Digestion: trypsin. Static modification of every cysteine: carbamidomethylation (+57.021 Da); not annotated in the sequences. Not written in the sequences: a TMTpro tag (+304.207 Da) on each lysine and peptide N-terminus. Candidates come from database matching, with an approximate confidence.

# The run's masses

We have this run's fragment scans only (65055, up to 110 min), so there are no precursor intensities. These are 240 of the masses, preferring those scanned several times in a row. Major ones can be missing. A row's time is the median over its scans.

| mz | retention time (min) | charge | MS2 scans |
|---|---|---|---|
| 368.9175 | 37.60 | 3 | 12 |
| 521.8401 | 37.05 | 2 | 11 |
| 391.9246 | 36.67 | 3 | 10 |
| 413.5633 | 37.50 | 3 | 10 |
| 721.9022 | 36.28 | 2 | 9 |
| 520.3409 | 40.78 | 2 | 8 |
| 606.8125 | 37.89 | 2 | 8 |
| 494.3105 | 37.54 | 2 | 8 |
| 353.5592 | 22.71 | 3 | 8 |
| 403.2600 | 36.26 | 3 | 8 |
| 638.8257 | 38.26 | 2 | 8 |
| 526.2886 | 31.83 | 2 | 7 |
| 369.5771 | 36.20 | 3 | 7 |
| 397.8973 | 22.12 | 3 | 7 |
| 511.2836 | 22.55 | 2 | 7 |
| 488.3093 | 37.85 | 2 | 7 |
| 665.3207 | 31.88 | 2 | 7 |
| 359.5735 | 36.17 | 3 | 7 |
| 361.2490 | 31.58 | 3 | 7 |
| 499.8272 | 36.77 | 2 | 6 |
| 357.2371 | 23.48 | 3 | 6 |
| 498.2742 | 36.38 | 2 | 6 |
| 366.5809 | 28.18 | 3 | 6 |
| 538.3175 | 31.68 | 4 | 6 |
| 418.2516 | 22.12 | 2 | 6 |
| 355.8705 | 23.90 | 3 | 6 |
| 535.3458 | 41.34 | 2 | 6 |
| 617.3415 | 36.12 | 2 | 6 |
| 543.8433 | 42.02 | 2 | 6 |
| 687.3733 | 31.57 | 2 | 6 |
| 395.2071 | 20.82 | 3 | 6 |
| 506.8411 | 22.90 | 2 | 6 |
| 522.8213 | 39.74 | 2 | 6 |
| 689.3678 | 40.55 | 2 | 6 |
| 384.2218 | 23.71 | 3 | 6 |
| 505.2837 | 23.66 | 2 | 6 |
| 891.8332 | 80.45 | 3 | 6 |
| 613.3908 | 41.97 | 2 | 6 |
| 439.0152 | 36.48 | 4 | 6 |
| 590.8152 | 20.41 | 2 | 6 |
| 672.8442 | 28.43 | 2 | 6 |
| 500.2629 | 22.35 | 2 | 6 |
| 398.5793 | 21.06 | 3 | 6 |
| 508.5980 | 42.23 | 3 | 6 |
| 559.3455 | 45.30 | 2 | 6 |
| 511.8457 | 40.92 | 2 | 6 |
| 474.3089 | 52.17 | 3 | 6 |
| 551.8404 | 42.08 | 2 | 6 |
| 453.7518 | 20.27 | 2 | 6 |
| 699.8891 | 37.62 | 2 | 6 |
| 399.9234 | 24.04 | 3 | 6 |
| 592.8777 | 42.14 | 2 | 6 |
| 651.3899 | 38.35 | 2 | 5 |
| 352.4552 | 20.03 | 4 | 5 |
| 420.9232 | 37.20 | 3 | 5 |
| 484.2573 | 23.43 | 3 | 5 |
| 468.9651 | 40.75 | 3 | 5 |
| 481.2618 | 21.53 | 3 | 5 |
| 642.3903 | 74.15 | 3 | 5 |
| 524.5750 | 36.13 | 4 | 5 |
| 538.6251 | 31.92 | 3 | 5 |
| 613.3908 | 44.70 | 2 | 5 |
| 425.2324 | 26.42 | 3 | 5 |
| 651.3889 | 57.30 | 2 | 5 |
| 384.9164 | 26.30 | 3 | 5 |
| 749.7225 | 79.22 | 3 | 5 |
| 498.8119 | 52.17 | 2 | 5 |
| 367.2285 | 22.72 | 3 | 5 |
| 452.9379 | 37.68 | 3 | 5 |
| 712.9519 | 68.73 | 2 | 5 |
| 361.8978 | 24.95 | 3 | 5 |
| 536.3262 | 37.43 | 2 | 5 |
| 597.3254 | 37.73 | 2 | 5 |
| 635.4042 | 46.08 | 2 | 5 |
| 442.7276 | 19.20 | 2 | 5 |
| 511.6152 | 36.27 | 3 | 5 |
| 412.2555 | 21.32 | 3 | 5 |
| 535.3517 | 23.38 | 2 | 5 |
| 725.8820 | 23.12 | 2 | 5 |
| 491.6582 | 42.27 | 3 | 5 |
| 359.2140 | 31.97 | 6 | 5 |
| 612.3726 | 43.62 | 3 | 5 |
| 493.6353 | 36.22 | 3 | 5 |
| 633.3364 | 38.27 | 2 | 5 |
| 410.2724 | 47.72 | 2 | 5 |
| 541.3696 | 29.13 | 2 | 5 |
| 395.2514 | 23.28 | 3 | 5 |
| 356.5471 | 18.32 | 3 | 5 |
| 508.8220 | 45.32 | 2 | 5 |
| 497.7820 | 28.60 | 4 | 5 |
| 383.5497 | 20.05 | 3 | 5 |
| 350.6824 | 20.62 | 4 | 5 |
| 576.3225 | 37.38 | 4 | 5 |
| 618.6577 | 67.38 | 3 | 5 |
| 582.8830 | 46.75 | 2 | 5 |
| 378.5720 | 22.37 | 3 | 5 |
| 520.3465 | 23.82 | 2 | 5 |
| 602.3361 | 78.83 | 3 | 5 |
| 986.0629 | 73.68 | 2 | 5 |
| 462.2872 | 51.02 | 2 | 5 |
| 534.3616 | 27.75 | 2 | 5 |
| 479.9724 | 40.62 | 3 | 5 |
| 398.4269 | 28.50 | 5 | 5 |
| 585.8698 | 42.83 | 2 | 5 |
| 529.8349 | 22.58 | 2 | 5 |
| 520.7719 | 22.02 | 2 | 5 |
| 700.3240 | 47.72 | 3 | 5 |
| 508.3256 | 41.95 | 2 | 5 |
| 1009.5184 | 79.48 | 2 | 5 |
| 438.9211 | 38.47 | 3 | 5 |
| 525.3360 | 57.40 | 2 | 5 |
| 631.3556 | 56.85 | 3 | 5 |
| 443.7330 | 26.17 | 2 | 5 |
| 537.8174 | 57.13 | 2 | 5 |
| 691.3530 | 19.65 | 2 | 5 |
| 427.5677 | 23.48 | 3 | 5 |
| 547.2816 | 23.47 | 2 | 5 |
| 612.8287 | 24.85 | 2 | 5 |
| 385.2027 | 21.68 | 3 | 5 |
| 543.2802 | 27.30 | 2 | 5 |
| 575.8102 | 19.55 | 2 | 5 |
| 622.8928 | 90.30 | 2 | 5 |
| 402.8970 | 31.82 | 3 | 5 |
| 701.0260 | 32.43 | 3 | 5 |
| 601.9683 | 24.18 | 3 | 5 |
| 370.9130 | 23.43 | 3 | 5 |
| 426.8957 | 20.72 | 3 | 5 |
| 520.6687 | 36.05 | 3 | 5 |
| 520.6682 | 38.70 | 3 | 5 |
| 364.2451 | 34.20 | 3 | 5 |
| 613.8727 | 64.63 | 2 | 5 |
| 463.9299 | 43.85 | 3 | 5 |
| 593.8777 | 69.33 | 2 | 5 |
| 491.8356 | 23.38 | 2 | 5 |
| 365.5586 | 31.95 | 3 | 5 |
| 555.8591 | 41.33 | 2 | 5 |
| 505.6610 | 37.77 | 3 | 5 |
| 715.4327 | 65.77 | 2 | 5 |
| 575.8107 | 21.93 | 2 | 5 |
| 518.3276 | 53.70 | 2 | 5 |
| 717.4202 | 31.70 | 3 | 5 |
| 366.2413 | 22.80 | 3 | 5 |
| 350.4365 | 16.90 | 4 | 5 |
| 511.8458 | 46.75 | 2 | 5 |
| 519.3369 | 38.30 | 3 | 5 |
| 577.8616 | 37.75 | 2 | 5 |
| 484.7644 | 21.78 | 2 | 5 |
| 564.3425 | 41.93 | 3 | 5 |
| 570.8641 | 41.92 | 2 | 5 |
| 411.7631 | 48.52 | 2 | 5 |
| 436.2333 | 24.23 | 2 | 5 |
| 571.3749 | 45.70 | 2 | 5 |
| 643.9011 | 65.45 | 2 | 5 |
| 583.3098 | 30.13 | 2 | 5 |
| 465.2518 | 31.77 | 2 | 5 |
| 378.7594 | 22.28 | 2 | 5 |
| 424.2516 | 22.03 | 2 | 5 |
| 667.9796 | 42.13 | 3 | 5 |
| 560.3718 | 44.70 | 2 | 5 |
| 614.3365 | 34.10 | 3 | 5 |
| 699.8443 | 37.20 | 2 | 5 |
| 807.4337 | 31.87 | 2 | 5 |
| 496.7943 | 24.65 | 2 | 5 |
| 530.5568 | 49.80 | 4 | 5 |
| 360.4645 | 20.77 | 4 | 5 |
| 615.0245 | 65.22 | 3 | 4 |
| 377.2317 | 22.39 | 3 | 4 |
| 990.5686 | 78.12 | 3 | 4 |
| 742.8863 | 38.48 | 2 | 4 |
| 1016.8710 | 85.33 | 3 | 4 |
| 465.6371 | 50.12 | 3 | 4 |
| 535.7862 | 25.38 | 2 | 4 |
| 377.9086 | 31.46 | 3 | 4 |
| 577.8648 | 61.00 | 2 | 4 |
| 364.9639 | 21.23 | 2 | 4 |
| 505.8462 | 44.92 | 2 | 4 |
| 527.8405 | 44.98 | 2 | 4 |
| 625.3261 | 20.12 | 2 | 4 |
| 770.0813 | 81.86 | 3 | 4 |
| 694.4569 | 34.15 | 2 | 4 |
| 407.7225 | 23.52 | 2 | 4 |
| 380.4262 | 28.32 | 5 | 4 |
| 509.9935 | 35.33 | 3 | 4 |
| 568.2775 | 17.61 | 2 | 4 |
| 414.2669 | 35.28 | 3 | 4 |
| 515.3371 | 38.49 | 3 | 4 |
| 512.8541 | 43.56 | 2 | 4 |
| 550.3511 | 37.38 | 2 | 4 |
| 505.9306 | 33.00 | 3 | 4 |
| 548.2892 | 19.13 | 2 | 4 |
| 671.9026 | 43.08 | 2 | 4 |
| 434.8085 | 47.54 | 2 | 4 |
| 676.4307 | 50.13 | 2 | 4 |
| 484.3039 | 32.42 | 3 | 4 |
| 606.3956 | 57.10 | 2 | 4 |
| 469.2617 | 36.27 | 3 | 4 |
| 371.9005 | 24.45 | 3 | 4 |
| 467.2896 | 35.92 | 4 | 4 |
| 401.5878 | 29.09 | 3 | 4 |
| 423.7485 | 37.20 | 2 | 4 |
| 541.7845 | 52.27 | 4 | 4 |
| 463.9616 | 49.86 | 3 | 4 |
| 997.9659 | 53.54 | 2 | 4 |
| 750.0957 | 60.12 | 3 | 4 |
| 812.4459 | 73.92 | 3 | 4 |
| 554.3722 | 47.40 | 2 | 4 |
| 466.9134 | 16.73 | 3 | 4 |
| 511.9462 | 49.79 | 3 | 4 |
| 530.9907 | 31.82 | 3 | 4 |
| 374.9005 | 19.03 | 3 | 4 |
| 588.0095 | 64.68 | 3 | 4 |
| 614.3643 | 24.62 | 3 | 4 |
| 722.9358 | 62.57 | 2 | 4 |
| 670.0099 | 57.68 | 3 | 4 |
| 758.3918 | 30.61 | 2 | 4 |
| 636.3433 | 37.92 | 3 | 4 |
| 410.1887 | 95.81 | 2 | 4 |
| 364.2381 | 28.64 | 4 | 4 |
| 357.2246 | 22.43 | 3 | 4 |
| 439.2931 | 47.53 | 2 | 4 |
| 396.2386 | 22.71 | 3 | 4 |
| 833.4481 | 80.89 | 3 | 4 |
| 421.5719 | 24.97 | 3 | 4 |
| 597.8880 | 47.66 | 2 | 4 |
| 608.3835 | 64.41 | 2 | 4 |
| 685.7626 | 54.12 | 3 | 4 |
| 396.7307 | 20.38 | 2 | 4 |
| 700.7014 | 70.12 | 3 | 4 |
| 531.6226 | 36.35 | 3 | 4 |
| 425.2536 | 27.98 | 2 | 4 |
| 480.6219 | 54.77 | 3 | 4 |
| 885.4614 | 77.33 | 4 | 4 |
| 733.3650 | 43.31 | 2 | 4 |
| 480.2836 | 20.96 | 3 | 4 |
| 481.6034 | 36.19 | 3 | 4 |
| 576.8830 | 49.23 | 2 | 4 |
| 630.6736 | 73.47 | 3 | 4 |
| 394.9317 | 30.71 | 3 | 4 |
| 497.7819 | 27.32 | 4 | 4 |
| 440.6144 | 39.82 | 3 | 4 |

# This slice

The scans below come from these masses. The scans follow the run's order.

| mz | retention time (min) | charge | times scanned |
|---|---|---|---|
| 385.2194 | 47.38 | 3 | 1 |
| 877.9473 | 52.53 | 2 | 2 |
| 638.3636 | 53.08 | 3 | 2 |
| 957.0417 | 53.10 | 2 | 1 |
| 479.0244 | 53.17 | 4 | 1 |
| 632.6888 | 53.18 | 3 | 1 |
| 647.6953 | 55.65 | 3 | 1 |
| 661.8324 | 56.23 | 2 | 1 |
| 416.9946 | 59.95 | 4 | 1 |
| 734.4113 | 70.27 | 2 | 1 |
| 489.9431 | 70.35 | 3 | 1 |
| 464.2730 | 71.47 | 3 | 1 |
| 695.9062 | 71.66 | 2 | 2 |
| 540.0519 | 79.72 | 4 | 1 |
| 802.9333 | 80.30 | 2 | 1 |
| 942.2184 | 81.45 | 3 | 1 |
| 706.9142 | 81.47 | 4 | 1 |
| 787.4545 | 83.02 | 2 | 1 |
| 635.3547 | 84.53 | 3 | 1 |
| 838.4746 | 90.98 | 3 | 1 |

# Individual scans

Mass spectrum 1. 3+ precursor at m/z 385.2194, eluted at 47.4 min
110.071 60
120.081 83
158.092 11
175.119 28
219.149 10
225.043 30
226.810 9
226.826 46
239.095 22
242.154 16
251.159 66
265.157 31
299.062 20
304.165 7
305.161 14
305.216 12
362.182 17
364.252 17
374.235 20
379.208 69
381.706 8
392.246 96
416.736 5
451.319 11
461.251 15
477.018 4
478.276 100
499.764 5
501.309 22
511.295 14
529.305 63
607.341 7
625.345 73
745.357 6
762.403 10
Peptide: SHFVGFR, probability 0.99
Explained peaks:
mz,ion
110.071,H immonium
120.081,F immonium
158.092,y1-NH3+
175.119,y1+
265.157,b2++
304.165,internal FVG
305.161,y2-NH3+
305.216,whole tag
362.182,y3-NH3+
364.252,a1+
379.208,y3+
381.706,y6++
392.246,b1+
416.736,b5++
461.251,y4-NH3+
478.276,y4+
501.309,a2+
511.295,b2-H2O+
529.305,b2+
625.345,y5+
762.403,y6+

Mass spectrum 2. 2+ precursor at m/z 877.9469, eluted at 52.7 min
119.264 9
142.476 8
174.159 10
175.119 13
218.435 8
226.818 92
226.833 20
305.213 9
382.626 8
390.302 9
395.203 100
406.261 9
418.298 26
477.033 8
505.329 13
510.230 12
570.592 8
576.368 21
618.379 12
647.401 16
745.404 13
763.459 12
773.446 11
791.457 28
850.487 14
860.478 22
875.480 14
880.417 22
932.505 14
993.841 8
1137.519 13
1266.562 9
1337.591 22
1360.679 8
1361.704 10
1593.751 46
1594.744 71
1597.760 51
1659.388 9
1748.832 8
Peptide: IAEQEGIAEDGYR, probability 0.99
Explained peaks:
mz,ion
175.119,y1+
305.213,whole tag
390.302,a1+
395.203,y3+
418.298,b1+
510.230,y4+
618.379,b3+
875.480,b5+
880.417,y8+
932.505,b6+
1137.519,y10+
1266.562,y11+
1337.591,y12+
1360.679,b10+

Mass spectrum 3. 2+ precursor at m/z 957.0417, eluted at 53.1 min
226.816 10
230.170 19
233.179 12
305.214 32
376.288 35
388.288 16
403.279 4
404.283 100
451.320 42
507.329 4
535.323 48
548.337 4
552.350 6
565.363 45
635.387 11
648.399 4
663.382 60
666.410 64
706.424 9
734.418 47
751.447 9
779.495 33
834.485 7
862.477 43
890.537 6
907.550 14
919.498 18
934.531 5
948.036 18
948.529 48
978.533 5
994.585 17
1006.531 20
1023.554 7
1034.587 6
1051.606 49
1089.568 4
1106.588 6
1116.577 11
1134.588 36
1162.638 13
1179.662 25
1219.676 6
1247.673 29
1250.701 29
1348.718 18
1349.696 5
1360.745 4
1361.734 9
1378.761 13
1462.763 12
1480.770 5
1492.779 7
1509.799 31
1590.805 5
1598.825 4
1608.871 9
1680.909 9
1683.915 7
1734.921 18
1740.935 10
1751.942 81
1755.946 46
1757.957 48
Peptide: VMQAQGSQLTNK, probability 0.99
Explained peaks:
mz,ion
305.214,whole tag
376.288,a1+
404.283,b1+
451.320,y1+
507.329,a2+
535.323,b2+
548.337,y2-NH3+
565.363,y2+
635.387,a3+
648.399,y3-H2O+
663.382,b3+
666.410,y3+
706.424,a4+
734.418,b4+
779.495,y4+
834.485,a5+
862.477,b5+
907.550,y5+
919.498,b6+
948.036,prec-H2O++
948.529,prec-NH3++
978.533,a7+
994.585,y6+
1006.531,b7+
1034.587,y7-NH3+
1051.606,y7+
1106.588,a8+
1116.577,b8-H2O+
1134.588,b8+
1162.638,y8-NH3+
1179.662,y8+
1219.676,a9+
1247.673,b9+
1250.701,y9+
1348.718,b10+
1360.745,y10-H2O+
1361.734,y10-NH3+
1378.761,y10+
1462.763,b11+
1492.779,y11-NH3+
1509.799,y11+

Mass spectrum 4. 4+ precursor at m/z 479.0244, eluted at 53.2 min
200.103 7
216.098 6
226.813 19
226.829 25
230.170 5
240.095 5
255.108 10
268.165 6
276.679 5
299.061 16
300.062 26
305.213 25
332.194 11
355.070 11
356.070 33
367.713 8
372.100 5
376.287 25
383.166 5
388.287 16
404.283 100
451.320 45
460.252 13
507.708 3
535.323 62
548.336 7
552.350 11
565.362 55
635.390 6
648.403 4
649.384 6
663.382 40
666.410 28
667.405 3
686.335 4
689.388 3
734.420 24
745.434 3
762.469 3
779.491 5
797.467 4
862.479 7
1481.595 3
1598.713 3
The same neutral mass as scan 3, at another charge and at about the same time. Recurring here: that scan's b2+, b3+, b4+, b5+, y1+, y2+, y3+ and y4+.
Peptide: VMQAQGSQLTNK, probability 0.99
Explained peaks:
mz,ion
200.103,internal QA
216.098,internal SQ
305.213,whole tag
376.287,a1+
404.283,b1+
451.320,y1+
535.323,b2+
548.336,y2-NH3+
565.362,y2+
635.390,a3+
648.403,y3-H2O+
649.384,y3-NH3+
663.382,b3+
666.410,y3+
734.420,b4+
762.469,y4-NH3+
779.491,y4+
862.479,b5+

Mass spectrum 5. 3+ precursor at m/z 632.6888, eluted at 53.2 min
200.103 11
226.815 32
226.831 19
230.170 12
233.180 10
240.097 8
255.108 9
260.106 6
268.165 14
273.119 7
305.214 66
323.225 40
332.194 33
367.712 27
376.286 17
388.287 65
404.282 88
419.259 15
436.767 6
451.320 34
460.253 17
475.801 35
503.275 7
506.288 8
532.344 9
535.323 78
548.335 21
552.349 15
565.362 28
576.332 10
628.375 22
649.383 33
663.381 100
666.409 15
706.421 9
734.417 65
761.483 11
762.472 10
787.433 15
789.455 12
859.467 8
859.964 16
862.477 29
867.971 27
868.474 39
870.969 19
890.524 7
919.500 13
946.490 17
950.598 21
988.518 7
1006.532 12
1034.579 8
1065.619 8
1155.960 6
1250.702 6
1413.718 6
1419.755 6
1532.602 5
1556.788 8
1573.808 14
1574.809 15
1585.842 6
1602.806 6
Peptide: unknown

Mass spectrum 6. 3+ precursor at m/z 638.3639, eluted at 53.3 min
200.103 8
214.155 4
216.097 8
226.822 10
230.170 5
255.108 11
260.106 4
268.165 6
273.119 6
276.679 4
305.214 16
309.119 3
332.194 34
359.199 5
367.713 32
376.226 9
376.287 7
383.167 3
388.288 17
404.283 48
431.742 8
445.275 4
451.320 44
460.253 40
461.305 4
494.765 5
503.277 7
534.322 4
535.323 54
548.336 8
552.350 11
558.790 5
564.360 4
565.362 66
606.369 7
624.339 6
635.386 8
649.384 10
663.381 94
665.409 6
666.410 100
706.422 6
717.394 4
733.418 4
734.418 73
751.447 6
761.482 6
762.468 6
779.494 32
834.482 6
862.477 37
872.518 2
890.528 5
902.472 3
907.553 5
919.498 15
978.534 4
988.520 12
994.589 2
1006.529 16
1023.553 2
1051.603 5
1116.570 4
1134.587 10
The same neutral mass as scan 3, at another charge and at about the same time. Shared peaks include that scan's b8+, y1+, y2+, y3+, y4+, y5+, y6+ and y7+.
Peptide: VMQAQGSQLTNK, probability 0.99
Explained peaks:
mz,ion
200.103,internal QA
216.097,internal SQ
255.108,internal QGS-H2O
260.106,internal MQ
273.119,internal QGS
305.214,whole tag
376.287,a1+
404.283,b1+
445.275,y5-H2O++
451.320,y1+
535.323,b2+
548.336,y2-NH3+
565.362,y2+
635.386,a3+
649.384,y3-NH3+
663.381,b3+
666.410,y3+
706.422,a4+
717.394,b4-NH3+
734.418,b4+
761.482,y4-H2O+
762.468,y4-NH3+
779.494,y4+
834.482,a5+
862.477,b5+
890.528,y5-NH3+
902.472,b6-NH3+
907.553,y5+
919.498,b6+
978.534,a7+
988.520,b7-H2O+
994.589,y6+
1006.529,b7+
1051.603,y7+
1116.570,b8-H2O+
1134.587,b8+

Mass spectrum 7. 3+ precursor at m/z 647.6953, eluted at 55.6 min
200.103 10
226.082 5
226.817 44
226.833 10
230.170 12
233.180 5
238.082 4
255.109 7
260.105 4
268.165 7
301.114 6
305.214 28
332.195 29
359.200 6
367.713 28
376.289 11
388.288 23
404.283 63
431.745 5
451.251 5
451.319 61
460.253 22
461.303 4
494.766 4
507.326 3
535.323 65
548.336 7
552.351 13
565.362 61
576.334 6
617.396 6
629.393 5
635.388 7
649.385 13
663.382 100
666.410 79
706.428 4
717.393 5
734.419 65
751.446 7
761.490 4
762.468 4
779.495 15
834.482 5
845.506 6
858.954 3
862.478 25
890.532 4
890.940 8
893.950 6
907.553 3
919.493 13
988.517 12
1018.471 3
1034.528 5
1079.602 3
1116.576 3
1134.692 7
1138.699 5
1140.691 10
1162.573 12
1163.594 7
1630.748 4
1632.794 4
Compared with scan 6, this peptide measures about 27.99 Da heavier. Recurring here: that scan's b4+, b5+, b6+, y1+, y2+, y3+, y4+ and y5+. Shifted by that mass: that scan's b7+ to 1034.528, y7+ to 1079.602.
Peptide: VMQAQGS(fo)QLTNK, probability 0.90
Explained peaks:
mz,ion
200.103,internal QA
260.105,internal MQ
301.114,internal QGS(fo)
305.214,whole tag
376.289,a1+
404.283,b1+
451.319,y1+
507.326,a2+
535.323,b2+
548.336,y2-NH3+
565.362,y2+
635.388,a3+
649.385,y3-NH3+
663.382,b3+
666.410,y3+
706.428,a4+
717.393,b4-NH3+
734.419,b4+
761.490,y4-H2O+
762.468,y4-NH3+
779.495,y4+
834.482,a5+
862.478,b5+
890.532,y5-NH3+
907.553,y5+
919.493,b6+
1034.528,b7+
1079.602,y7+

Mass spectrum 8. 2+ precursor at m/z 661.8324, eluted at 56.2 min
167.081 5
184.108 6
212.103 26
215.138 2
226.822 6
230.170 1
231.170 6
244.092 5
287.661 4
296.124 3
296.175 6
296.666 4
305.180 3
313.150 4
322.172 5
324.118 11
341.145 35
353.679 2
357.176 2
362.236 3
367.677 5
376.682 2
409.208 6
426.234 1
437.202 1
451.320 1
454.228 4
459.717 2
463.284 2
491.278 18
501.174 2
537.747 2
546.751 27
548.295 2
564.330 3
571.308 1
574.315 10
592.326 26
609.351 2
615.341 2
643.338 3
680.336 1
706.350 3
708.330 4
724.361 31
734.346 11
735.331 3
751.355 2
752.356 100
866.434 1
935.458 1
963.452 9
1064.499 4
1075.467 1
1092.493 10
Peptide: GETCPNELV, probability 0.99
Explained peaks:
mz,ion
184.108,internal PN-CO
212.103,internal PN
231.170,y2+
244.092,internal NE
341.145,internal PNE
357.176,internal NEL
362.236,b1+
454.228,internal PNEL
463.284,a2+
491.278,b2+
501.174,internal CPNE
564.330,a3+
571.308,y5+
574.315,b3-H2O+
592.326,b3+
724.361,a4+
734.346,b4-H2O+
752.356,b4+
935.458,a6+
963.452,b6+
1064.499,a7+
1075.467,b7-NH3+
1092.493,b7+

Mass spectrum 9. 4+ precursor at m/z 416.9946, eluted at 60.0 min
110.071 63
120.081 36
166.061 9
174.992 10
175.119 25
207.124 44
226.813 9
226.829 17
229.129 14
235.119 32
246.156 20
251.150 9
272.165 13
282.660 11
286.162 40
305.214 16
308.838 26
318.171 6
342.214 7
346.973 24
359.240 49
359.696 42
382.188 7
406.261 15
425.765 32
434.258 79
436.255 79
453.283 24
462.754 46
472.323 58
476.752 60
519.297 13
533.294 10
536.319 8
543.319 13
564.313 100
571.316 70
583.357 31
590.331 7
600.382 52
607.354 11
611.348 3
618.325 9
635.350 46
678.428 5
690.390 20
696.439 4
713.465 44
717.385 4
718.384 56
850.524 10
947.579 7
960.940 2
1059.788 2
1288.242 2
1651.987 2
Peptide: EHFPHLQIIAR, probability 0.99
Explained peaks:
mz,ion
110.071,H immonium
120.081,F immonium
175.119,y1+
207.124,internal PH-CO
229.129,y2-NH3+
235.119,internal PH
246.156,y2+
251.150,internal HL
286.162,b2++
305.214,whole tag
318.171,b5+++
342.214,y3-NH3+
359.240,y3+
359.696,b3++
382.188,internal HFP
406.261,a1+
425.765,y7++
434.258,b1+
472.323,y4+
476.752,b5++
533.294,b6++
543.319,a2+
571.316,b2+
583.357,y5-NH3+
600.382,y5+
690.390,a3+
696.439,y6-NH3+
713.465,y6+
718.384,b3+
850.524,y7+
947.579,y8+

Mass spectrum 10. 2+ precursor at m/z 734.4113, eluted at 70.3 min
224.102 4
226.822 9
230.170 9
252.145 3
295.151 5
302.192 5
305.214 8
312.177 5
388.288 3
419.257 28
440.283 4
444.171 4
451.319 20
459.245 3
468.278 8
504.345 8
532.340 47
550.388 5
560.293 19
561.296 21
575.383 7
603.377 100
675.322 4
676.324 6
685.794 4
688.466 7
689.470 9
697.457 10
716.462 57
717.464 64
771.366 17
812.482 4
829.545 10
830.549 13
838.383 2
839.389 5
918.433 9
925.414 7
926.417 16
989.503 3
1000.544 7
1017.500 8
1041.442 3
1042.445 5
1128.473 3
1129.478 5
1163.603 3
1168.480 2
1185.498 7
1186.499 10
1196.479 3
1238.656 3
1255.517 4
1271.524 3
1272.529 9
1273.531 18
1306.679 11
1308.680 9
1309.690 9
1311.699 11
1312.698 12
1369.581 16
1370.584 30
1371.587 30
Peptide: YGMDFVK, probability 0.90
Explained peaks:
mz,ion
305.214,whole tag
440.283,a1+
451.319,y1+
468.278,b1+
550.388,y2+
697.457,y3+
771.366,b4+
812.482,y4+
918.433,b5+
989.503,a6+
1000.544,y6+
1017.500,b6+
Probably mixed in: NLALLPSGSDSYDTFHR, charge 3, m/z 733.04; its peaks: y2+ 312.177, y3+ 459.245, b2+ 532.340, y4+ 560.293, b3+ 603.377, y5+ 675.322, b4+ 716.462, b5+ 829.545, y6+ 838.383, y7+ 925.414, y11+ 1271.524

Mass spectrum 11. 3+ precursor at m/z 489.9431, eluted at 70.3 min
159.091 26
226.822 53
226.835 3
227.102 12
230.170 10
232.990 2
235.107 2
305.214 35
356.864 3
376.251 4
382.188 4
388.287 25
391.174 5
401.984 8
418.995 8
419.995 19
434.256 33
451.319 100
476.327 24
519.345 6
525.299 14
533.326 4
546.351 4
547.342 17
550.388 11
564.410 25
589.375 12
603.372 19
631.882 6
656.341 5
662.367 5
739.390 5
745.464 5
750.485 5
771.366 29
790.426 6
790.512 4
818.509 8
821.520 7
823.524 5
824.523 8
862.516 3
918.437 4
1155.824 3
Same neutral mass as scan 10, in a different charge state and at about the same time. Recurring here: scan 10's b4+, b5+, y1+ and y2+.
Peptide: YGMDFVK, probability 0.98
Explained peaks:
mz,ion
305.214,whole tag
451.319,y1+
525.299,b2+
550.388,y2+
656.341,b3+
771.366,b4+
918.437,b5+

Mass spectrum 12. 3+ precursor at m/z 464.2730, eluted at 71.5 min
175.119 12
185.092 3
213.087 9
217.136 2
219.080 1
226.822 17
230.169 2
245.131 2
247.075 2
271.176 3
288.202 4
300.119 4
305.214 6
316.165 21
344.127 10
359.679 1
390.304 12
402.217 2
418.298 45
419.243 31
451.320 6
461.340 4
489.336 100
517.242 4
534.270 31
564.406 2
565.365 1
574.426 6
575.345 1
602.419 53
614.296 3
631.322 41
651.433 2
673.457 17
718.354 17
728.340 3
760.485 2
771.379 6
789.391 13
Peptide: IALASPDMIR, probability 0.99
Explained peaks:
mz,ion
175.119,y1+
185.092,internal SP
213.087,internal PD
217.136,internal MI-CO
219.080,internal DM-CO
245.131,internal MI
247.075,internal DM
271.176,y2-NH3+
288.202,y2+
300.119,internal SPD
305.214,whole tag
316.165,y5++
344.127,internal PDM
359.679,y6++
390.304,a1+
402.217,y3-NH3+
418.298,b1+
419.243,y3+
461.340,a2+
489.336,b2+
517.242,y4-NH3+
534.270,y4+
574.426,a3+
602.419,b3+
614.296,y5-NH3+
631.322,y5+
673.457,b4+
718.354,y6+
760.485,b5+
771.379,y7-H2O+
789.391,y7+

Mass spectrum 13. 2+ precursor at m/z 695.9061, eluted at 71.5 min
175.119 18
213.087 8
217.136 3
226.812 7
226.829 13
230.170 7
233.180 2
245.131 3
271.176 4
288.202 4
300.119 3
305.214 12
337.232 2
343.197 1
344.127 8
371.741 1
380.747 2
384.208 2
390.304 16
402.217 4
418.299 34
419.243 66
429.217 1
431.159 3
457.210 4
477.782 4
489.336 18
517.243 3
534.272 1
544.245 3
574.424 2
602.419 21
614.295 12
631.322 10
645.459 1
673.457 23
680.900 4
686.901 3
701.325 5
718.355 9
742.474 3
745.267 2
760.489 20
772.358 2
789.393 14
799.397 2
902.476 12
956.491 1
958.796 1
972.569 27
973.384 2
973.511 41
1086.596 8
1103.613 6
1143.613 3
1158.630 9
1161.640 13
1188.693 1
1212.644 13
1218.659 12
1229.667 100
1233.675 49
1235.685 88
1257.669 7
The same neutral mass as scan 12, in a different charge state and at about the same time. Recurring here: that scan's b5+, y1+, y2+, y3+, y4+, y5+, y6+ and y7+.
Peptide: IALASPDMIR, probability 0.99
Explained peaks:
mz,ion
175.119,y1+
213.087,internal PD
217.136,internal MI-CO
245.131,internal MI
271.176,y2-NH3+
288.202,y2+
300.119,internal SPD
305.214,whole tag
343.197,internal ALAS
344.127,internal PDM
390.304,a1+
402.217,y3-NH3+
418.299,b1+
419.243,y3+
431.159,internal SPDM
457.210,internal PDMI
489.336,b2+
517.243,y4-NH3+
534.272,y4+
574.424,a3+
602.419,b3+
614.295,y5-NH3+
631.322,y5+
645.459,a4+
673.457,b4+
686.901,prec-H2O++
701.325,y6-NH3+
718.355,y6+
742.474,b5-H2O+
760.489,b5+
789.393,y7+
902.476,y8+
956.491,y9-NH3+
972.569,b7+
973.511,y9+
1103.613,b8+

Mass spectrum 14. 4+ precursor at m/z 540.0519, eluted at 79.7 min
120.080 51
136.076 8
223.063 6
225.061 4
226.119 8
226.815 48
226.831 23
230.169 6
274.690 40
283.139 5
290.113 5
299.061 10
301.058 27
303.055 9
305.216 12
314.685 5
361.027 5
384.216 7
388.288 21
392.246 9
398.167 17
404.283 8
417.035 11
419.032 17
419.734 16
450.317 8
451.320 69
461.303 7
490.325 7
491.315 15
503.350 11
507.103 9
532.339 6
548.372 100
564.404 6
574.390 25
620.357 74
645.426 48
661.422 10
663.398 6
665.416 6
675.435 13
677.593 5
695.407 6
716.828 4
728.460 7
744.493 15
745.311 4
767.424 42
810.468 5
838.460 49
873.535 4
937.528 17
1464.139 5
Peptide: SVEFAVFAGPANDPK, probability 0.99
Explained peaks:
mz,ion
120.080,F immonium
226.119,internal AGP
274.690,y2++
283.139,internal PAN
305.216,whole tag
392.246,b1+
398.167,internal PAND
451.320,y1+
491.315,b2+
548.372,y2+
620.357,b3+
663.398,y3+
767.424,b4+
810.468,a5+
838.460,b5+
937.528,b6+

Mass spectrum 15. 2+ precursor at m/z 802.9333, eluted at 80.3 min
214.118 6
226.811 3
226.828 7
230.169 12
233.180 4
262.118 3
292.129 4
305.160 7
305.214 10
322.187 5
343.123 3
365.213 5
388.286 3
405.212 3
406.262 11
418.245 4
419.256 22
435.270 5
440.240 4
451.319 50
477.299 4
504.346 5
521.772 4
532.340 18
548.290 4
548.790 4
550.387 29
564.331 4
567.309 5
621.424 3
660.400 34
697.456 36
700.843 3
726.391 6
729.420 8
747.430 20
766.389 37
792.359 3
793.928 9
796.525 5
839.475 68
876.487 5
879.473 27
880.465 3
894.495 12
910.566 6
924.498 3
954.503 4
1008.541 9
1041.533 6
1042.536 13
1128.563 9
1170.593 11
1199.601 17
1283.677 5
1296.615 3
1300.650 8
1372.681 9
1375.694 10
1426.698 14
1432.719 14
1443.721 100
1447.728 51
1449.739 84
Peptide: TASSDLYQLFR, probability 0.99
Explained peaks:
mz,ion
305.160,y2-NH3+
305.214,whole tag
322.187,y2+
405.212,internal LYQ
406.262,b1+
418.245,y3-NH3+
435.270,y3+
477.299,b2+
564.331,b3+
726.391,y5+
766.389,b5+
793.928,prec-H2O++
839.475,y6+
879.473,b6+
954.503,y7+
1041.533,y8+
1042.536,b7+
1128.563,y9+
1170.593,b8+
1199.601,y10+
1283.677,b9+

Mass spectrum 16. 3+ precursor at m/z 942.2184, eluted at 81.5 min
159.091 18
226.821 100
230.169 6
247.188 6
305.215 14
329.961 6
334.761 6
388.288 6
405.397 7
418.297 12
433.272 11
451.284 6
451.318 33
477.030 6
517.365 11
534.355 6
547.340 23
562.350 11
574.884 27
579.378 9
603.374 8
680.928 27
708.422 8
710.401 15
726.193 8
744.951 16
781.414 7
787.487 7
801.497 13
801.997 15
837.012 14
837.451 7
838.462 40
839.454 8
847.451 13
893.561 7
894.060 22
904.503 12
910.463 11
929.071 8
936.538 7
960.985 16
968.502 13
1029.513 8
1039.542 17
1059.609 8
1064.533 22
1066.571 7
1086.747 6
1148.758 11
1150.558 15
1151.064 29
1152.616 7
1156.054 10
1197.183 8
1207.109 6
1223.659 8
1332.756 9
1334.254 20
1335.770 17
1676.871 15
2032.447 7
Peptide: QGLLKPDQLALAMEEQK, probability 0.99
Explained peaks:
mz,ion
305.215,whole tag
433.272,b1+
451.318,y1+
562.350,y2-NH3+
574.884,b5++
579.378,y2+
603.374,b3+
680.928,b7++
708.422,y3+
744.951,b8++
781.414,y11-H2O++
801.497,b9++
801.997,b9++ isotope
837.012,b10++
837.451,y4+
893.561,b11++
929.071,b12++
936.538,prec-NH3+++
968.502,y5+
1039.542,y6+
1148.758,b5+
1152.616,y7+
1223.659,y8+
1676.871,y12+

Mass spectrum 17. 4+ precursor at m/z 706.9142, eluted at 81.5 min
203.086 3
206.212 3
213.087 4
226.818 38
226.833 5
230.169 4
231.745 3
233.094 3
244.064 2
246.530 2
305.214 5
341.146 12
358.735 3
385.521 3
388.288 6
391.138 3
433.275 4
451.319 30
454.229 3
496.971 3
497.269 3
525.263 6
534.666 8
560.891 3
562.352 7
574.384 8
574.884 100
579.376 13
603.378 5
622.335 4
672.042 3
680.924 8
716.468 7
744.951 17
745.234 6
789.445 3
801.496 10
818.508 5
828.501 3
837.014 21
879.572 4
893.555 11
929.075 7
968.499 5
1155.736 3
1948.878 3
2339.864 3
The same neutral mass as scan 16, in a different charge state and at about the same time. The peaks in common include that scan's b8++, b9++, b10++, b11++, b12++, y1+, y2+ and y5+.
Peptide: QGLLKPDQLALAMEEQK, probability 0.99
Explained peaks:
mz,ion
203.086,internal AM
213.087,internal PD
305.214,whole tag
341.146,internal PDQ
433.275,b1+
451.319,y1+
454.229,internal PDQL
525.263,internal PDQLA
562.352,y2-NH3+
574.884,b5++
579.376,y2+
603.378,b3+
680.924,b7++
716.468,b4+
744.951,b8++
801.496,b9++
828.501,b10-NH3++
837.014,b10++
893.555,b11++
929.075,b12++
968.499,y5+

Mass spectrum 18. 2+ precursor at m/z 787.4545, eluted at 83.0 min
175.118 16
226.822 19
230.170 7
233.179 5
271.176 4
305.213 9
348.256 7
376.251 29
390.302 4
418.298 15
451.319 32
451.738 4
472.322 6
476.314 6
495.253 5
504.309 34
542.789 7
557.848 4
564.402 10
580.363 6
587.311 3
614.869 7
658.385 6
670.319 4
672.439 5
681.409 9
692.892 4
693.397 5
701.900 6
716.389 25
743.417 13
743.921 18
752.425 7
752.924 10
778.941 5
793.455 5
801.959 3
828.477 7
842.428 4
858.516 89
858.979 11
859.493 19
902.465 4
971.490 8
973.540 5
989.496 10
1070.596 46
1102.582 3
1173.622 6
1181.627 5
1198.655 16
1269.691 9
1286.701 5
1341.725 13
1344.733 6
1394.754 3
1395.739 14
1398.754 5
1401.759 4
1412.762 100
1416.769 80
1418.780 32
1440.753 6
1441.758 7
Peptide: AQPDWSIALLR, probability 0.99
Explained peaks:
mz,ion
175.118,y1+
271.176,y2-NH3+
305.213,whole tag
348.256,a1+
376.251,b1+
472.322,y4+
476.314,a2+
504.309,b2+
670.319,internal PDWSIA
672.439,y6+
716.389,b4+
778.941,prec-NH3++
858.516,y7+
902.465,b5+
971.490,b6-H2O+
973.540,y8+
989.496,b6+
1070.596,y9+
1102.582,b7+
1173.622,b8+
1181.627,y10-NH3+
1198.655,y10+
1286.701,b9+

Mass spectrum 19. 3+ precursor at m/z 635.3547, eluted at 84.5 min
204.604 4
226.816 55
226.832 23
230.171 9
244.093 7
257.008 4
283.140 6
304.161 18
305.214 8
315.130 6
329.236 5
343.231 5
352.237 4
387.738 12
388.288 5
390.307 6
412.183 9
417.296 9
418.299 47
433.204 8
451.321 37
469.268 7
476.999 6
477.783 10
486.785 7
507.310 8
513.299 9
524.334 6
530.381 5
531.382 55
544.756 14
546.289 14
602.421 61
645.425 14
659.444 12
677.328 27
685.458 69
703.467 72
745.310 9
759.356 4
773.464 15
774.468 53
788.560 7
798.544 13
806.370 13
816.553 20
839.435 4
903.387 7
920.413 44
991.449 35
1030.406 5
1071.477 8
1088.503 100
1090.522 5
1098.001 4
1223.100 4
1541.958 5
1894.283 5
Peptide: LLATLPANEMLEER, probability 0.99
Explained peaks:
mz,ion
244.093,internal NE
283.140,internal PAN
304.161,y2+
305.214,whole tag
315.130,internal ANE
390.307,a1+
412.183,internal PANE
418.299,b1+
433.204,y3+
531.382,b2+
544.756,y9++
546.289,y4+
602.421,b3+
677.328,y5+
685.458,b4-H2O+
703.467,b4+
788.560,a5+
798.544,b5-H2O+
806.370,y6+
816.553,b5+
903.387,y7-NH3+
920.413,y7+
991.449,y8+
1071.477,y9-NH3+
1088.503,y9+

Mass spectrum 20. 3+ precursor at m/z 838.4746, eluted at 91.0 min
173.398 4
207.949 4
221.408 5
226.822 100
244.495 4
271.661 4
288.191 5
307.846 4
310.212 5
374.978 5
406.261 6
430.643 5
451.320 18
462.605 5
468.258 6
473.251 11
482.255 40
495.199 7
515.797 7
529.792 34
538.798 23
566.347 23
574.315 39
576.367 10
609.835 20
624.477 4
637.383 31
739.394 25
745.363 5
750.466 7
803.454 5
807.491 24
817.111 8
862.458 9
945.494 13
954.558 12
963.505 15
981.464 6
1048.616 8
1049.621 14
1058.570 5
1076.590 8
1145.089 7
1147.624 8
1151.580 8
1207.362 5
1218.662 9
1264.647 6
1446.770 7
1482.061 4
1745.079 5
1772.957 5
Peptide: SIAGGGDTLAAIDLFGIADK, probability 0.99
Explained peaks:
mz,ion
451.320,y1+
566.347,y2+
576.367,b3+
637.383,y3+
750.466,y4+
807.491,y5+
862.458,b7+
945.494,b8-H2O+
954.558,y6+
963.505,b8+
1049.621,y7-H2O+
1058.570,b9-H2O+
1076.590,b9+
1147.624,b10+
1218.662,b11+
1446.770,b13+

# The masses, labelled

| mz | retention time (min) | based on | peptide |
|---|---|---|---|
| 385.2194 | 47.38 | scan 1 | SHFVGFR |
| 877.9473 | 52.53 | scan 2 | IAEQEGIAEDGYR |
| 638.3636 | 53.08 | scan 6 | VMQAQGSQLTNK |
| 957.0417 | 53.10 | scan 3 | VMQAQGSQLTNK |
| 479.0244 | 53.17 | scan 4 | VMQAQGSQLTNK |
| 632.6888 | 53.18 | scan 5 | no label |
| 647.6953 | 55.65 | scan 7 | VMQAQGS(fo)QLTNK |
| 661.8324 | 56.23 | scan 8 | GETCPNELV |
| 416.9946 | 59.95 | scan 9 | EHFPHLQIIAR |
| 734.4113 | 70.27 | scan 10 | YGMDFVK |
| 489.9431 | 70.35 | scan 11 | YGMDFVK |
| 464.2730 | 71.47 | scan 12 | IALASPDMIR |
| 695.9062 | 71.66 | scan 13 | IALASPDMIR |
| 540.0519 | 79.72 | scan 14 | SVEFAVFAGPANDPK |
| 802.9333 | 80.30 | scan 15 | TASSDLYQLFR |
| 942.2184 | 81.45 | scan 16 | QGLLKPDQLALAMEEQK |
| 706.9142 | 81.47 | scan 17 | QGLLKPDQLALAMEEQK |
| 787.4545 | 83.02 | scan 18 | AQPDWSIALLR |
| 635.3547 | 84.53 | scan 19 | LLATLPANEMLEER |
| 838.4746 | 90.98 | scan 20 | SIAGGGDTLAAIDLFGIADK |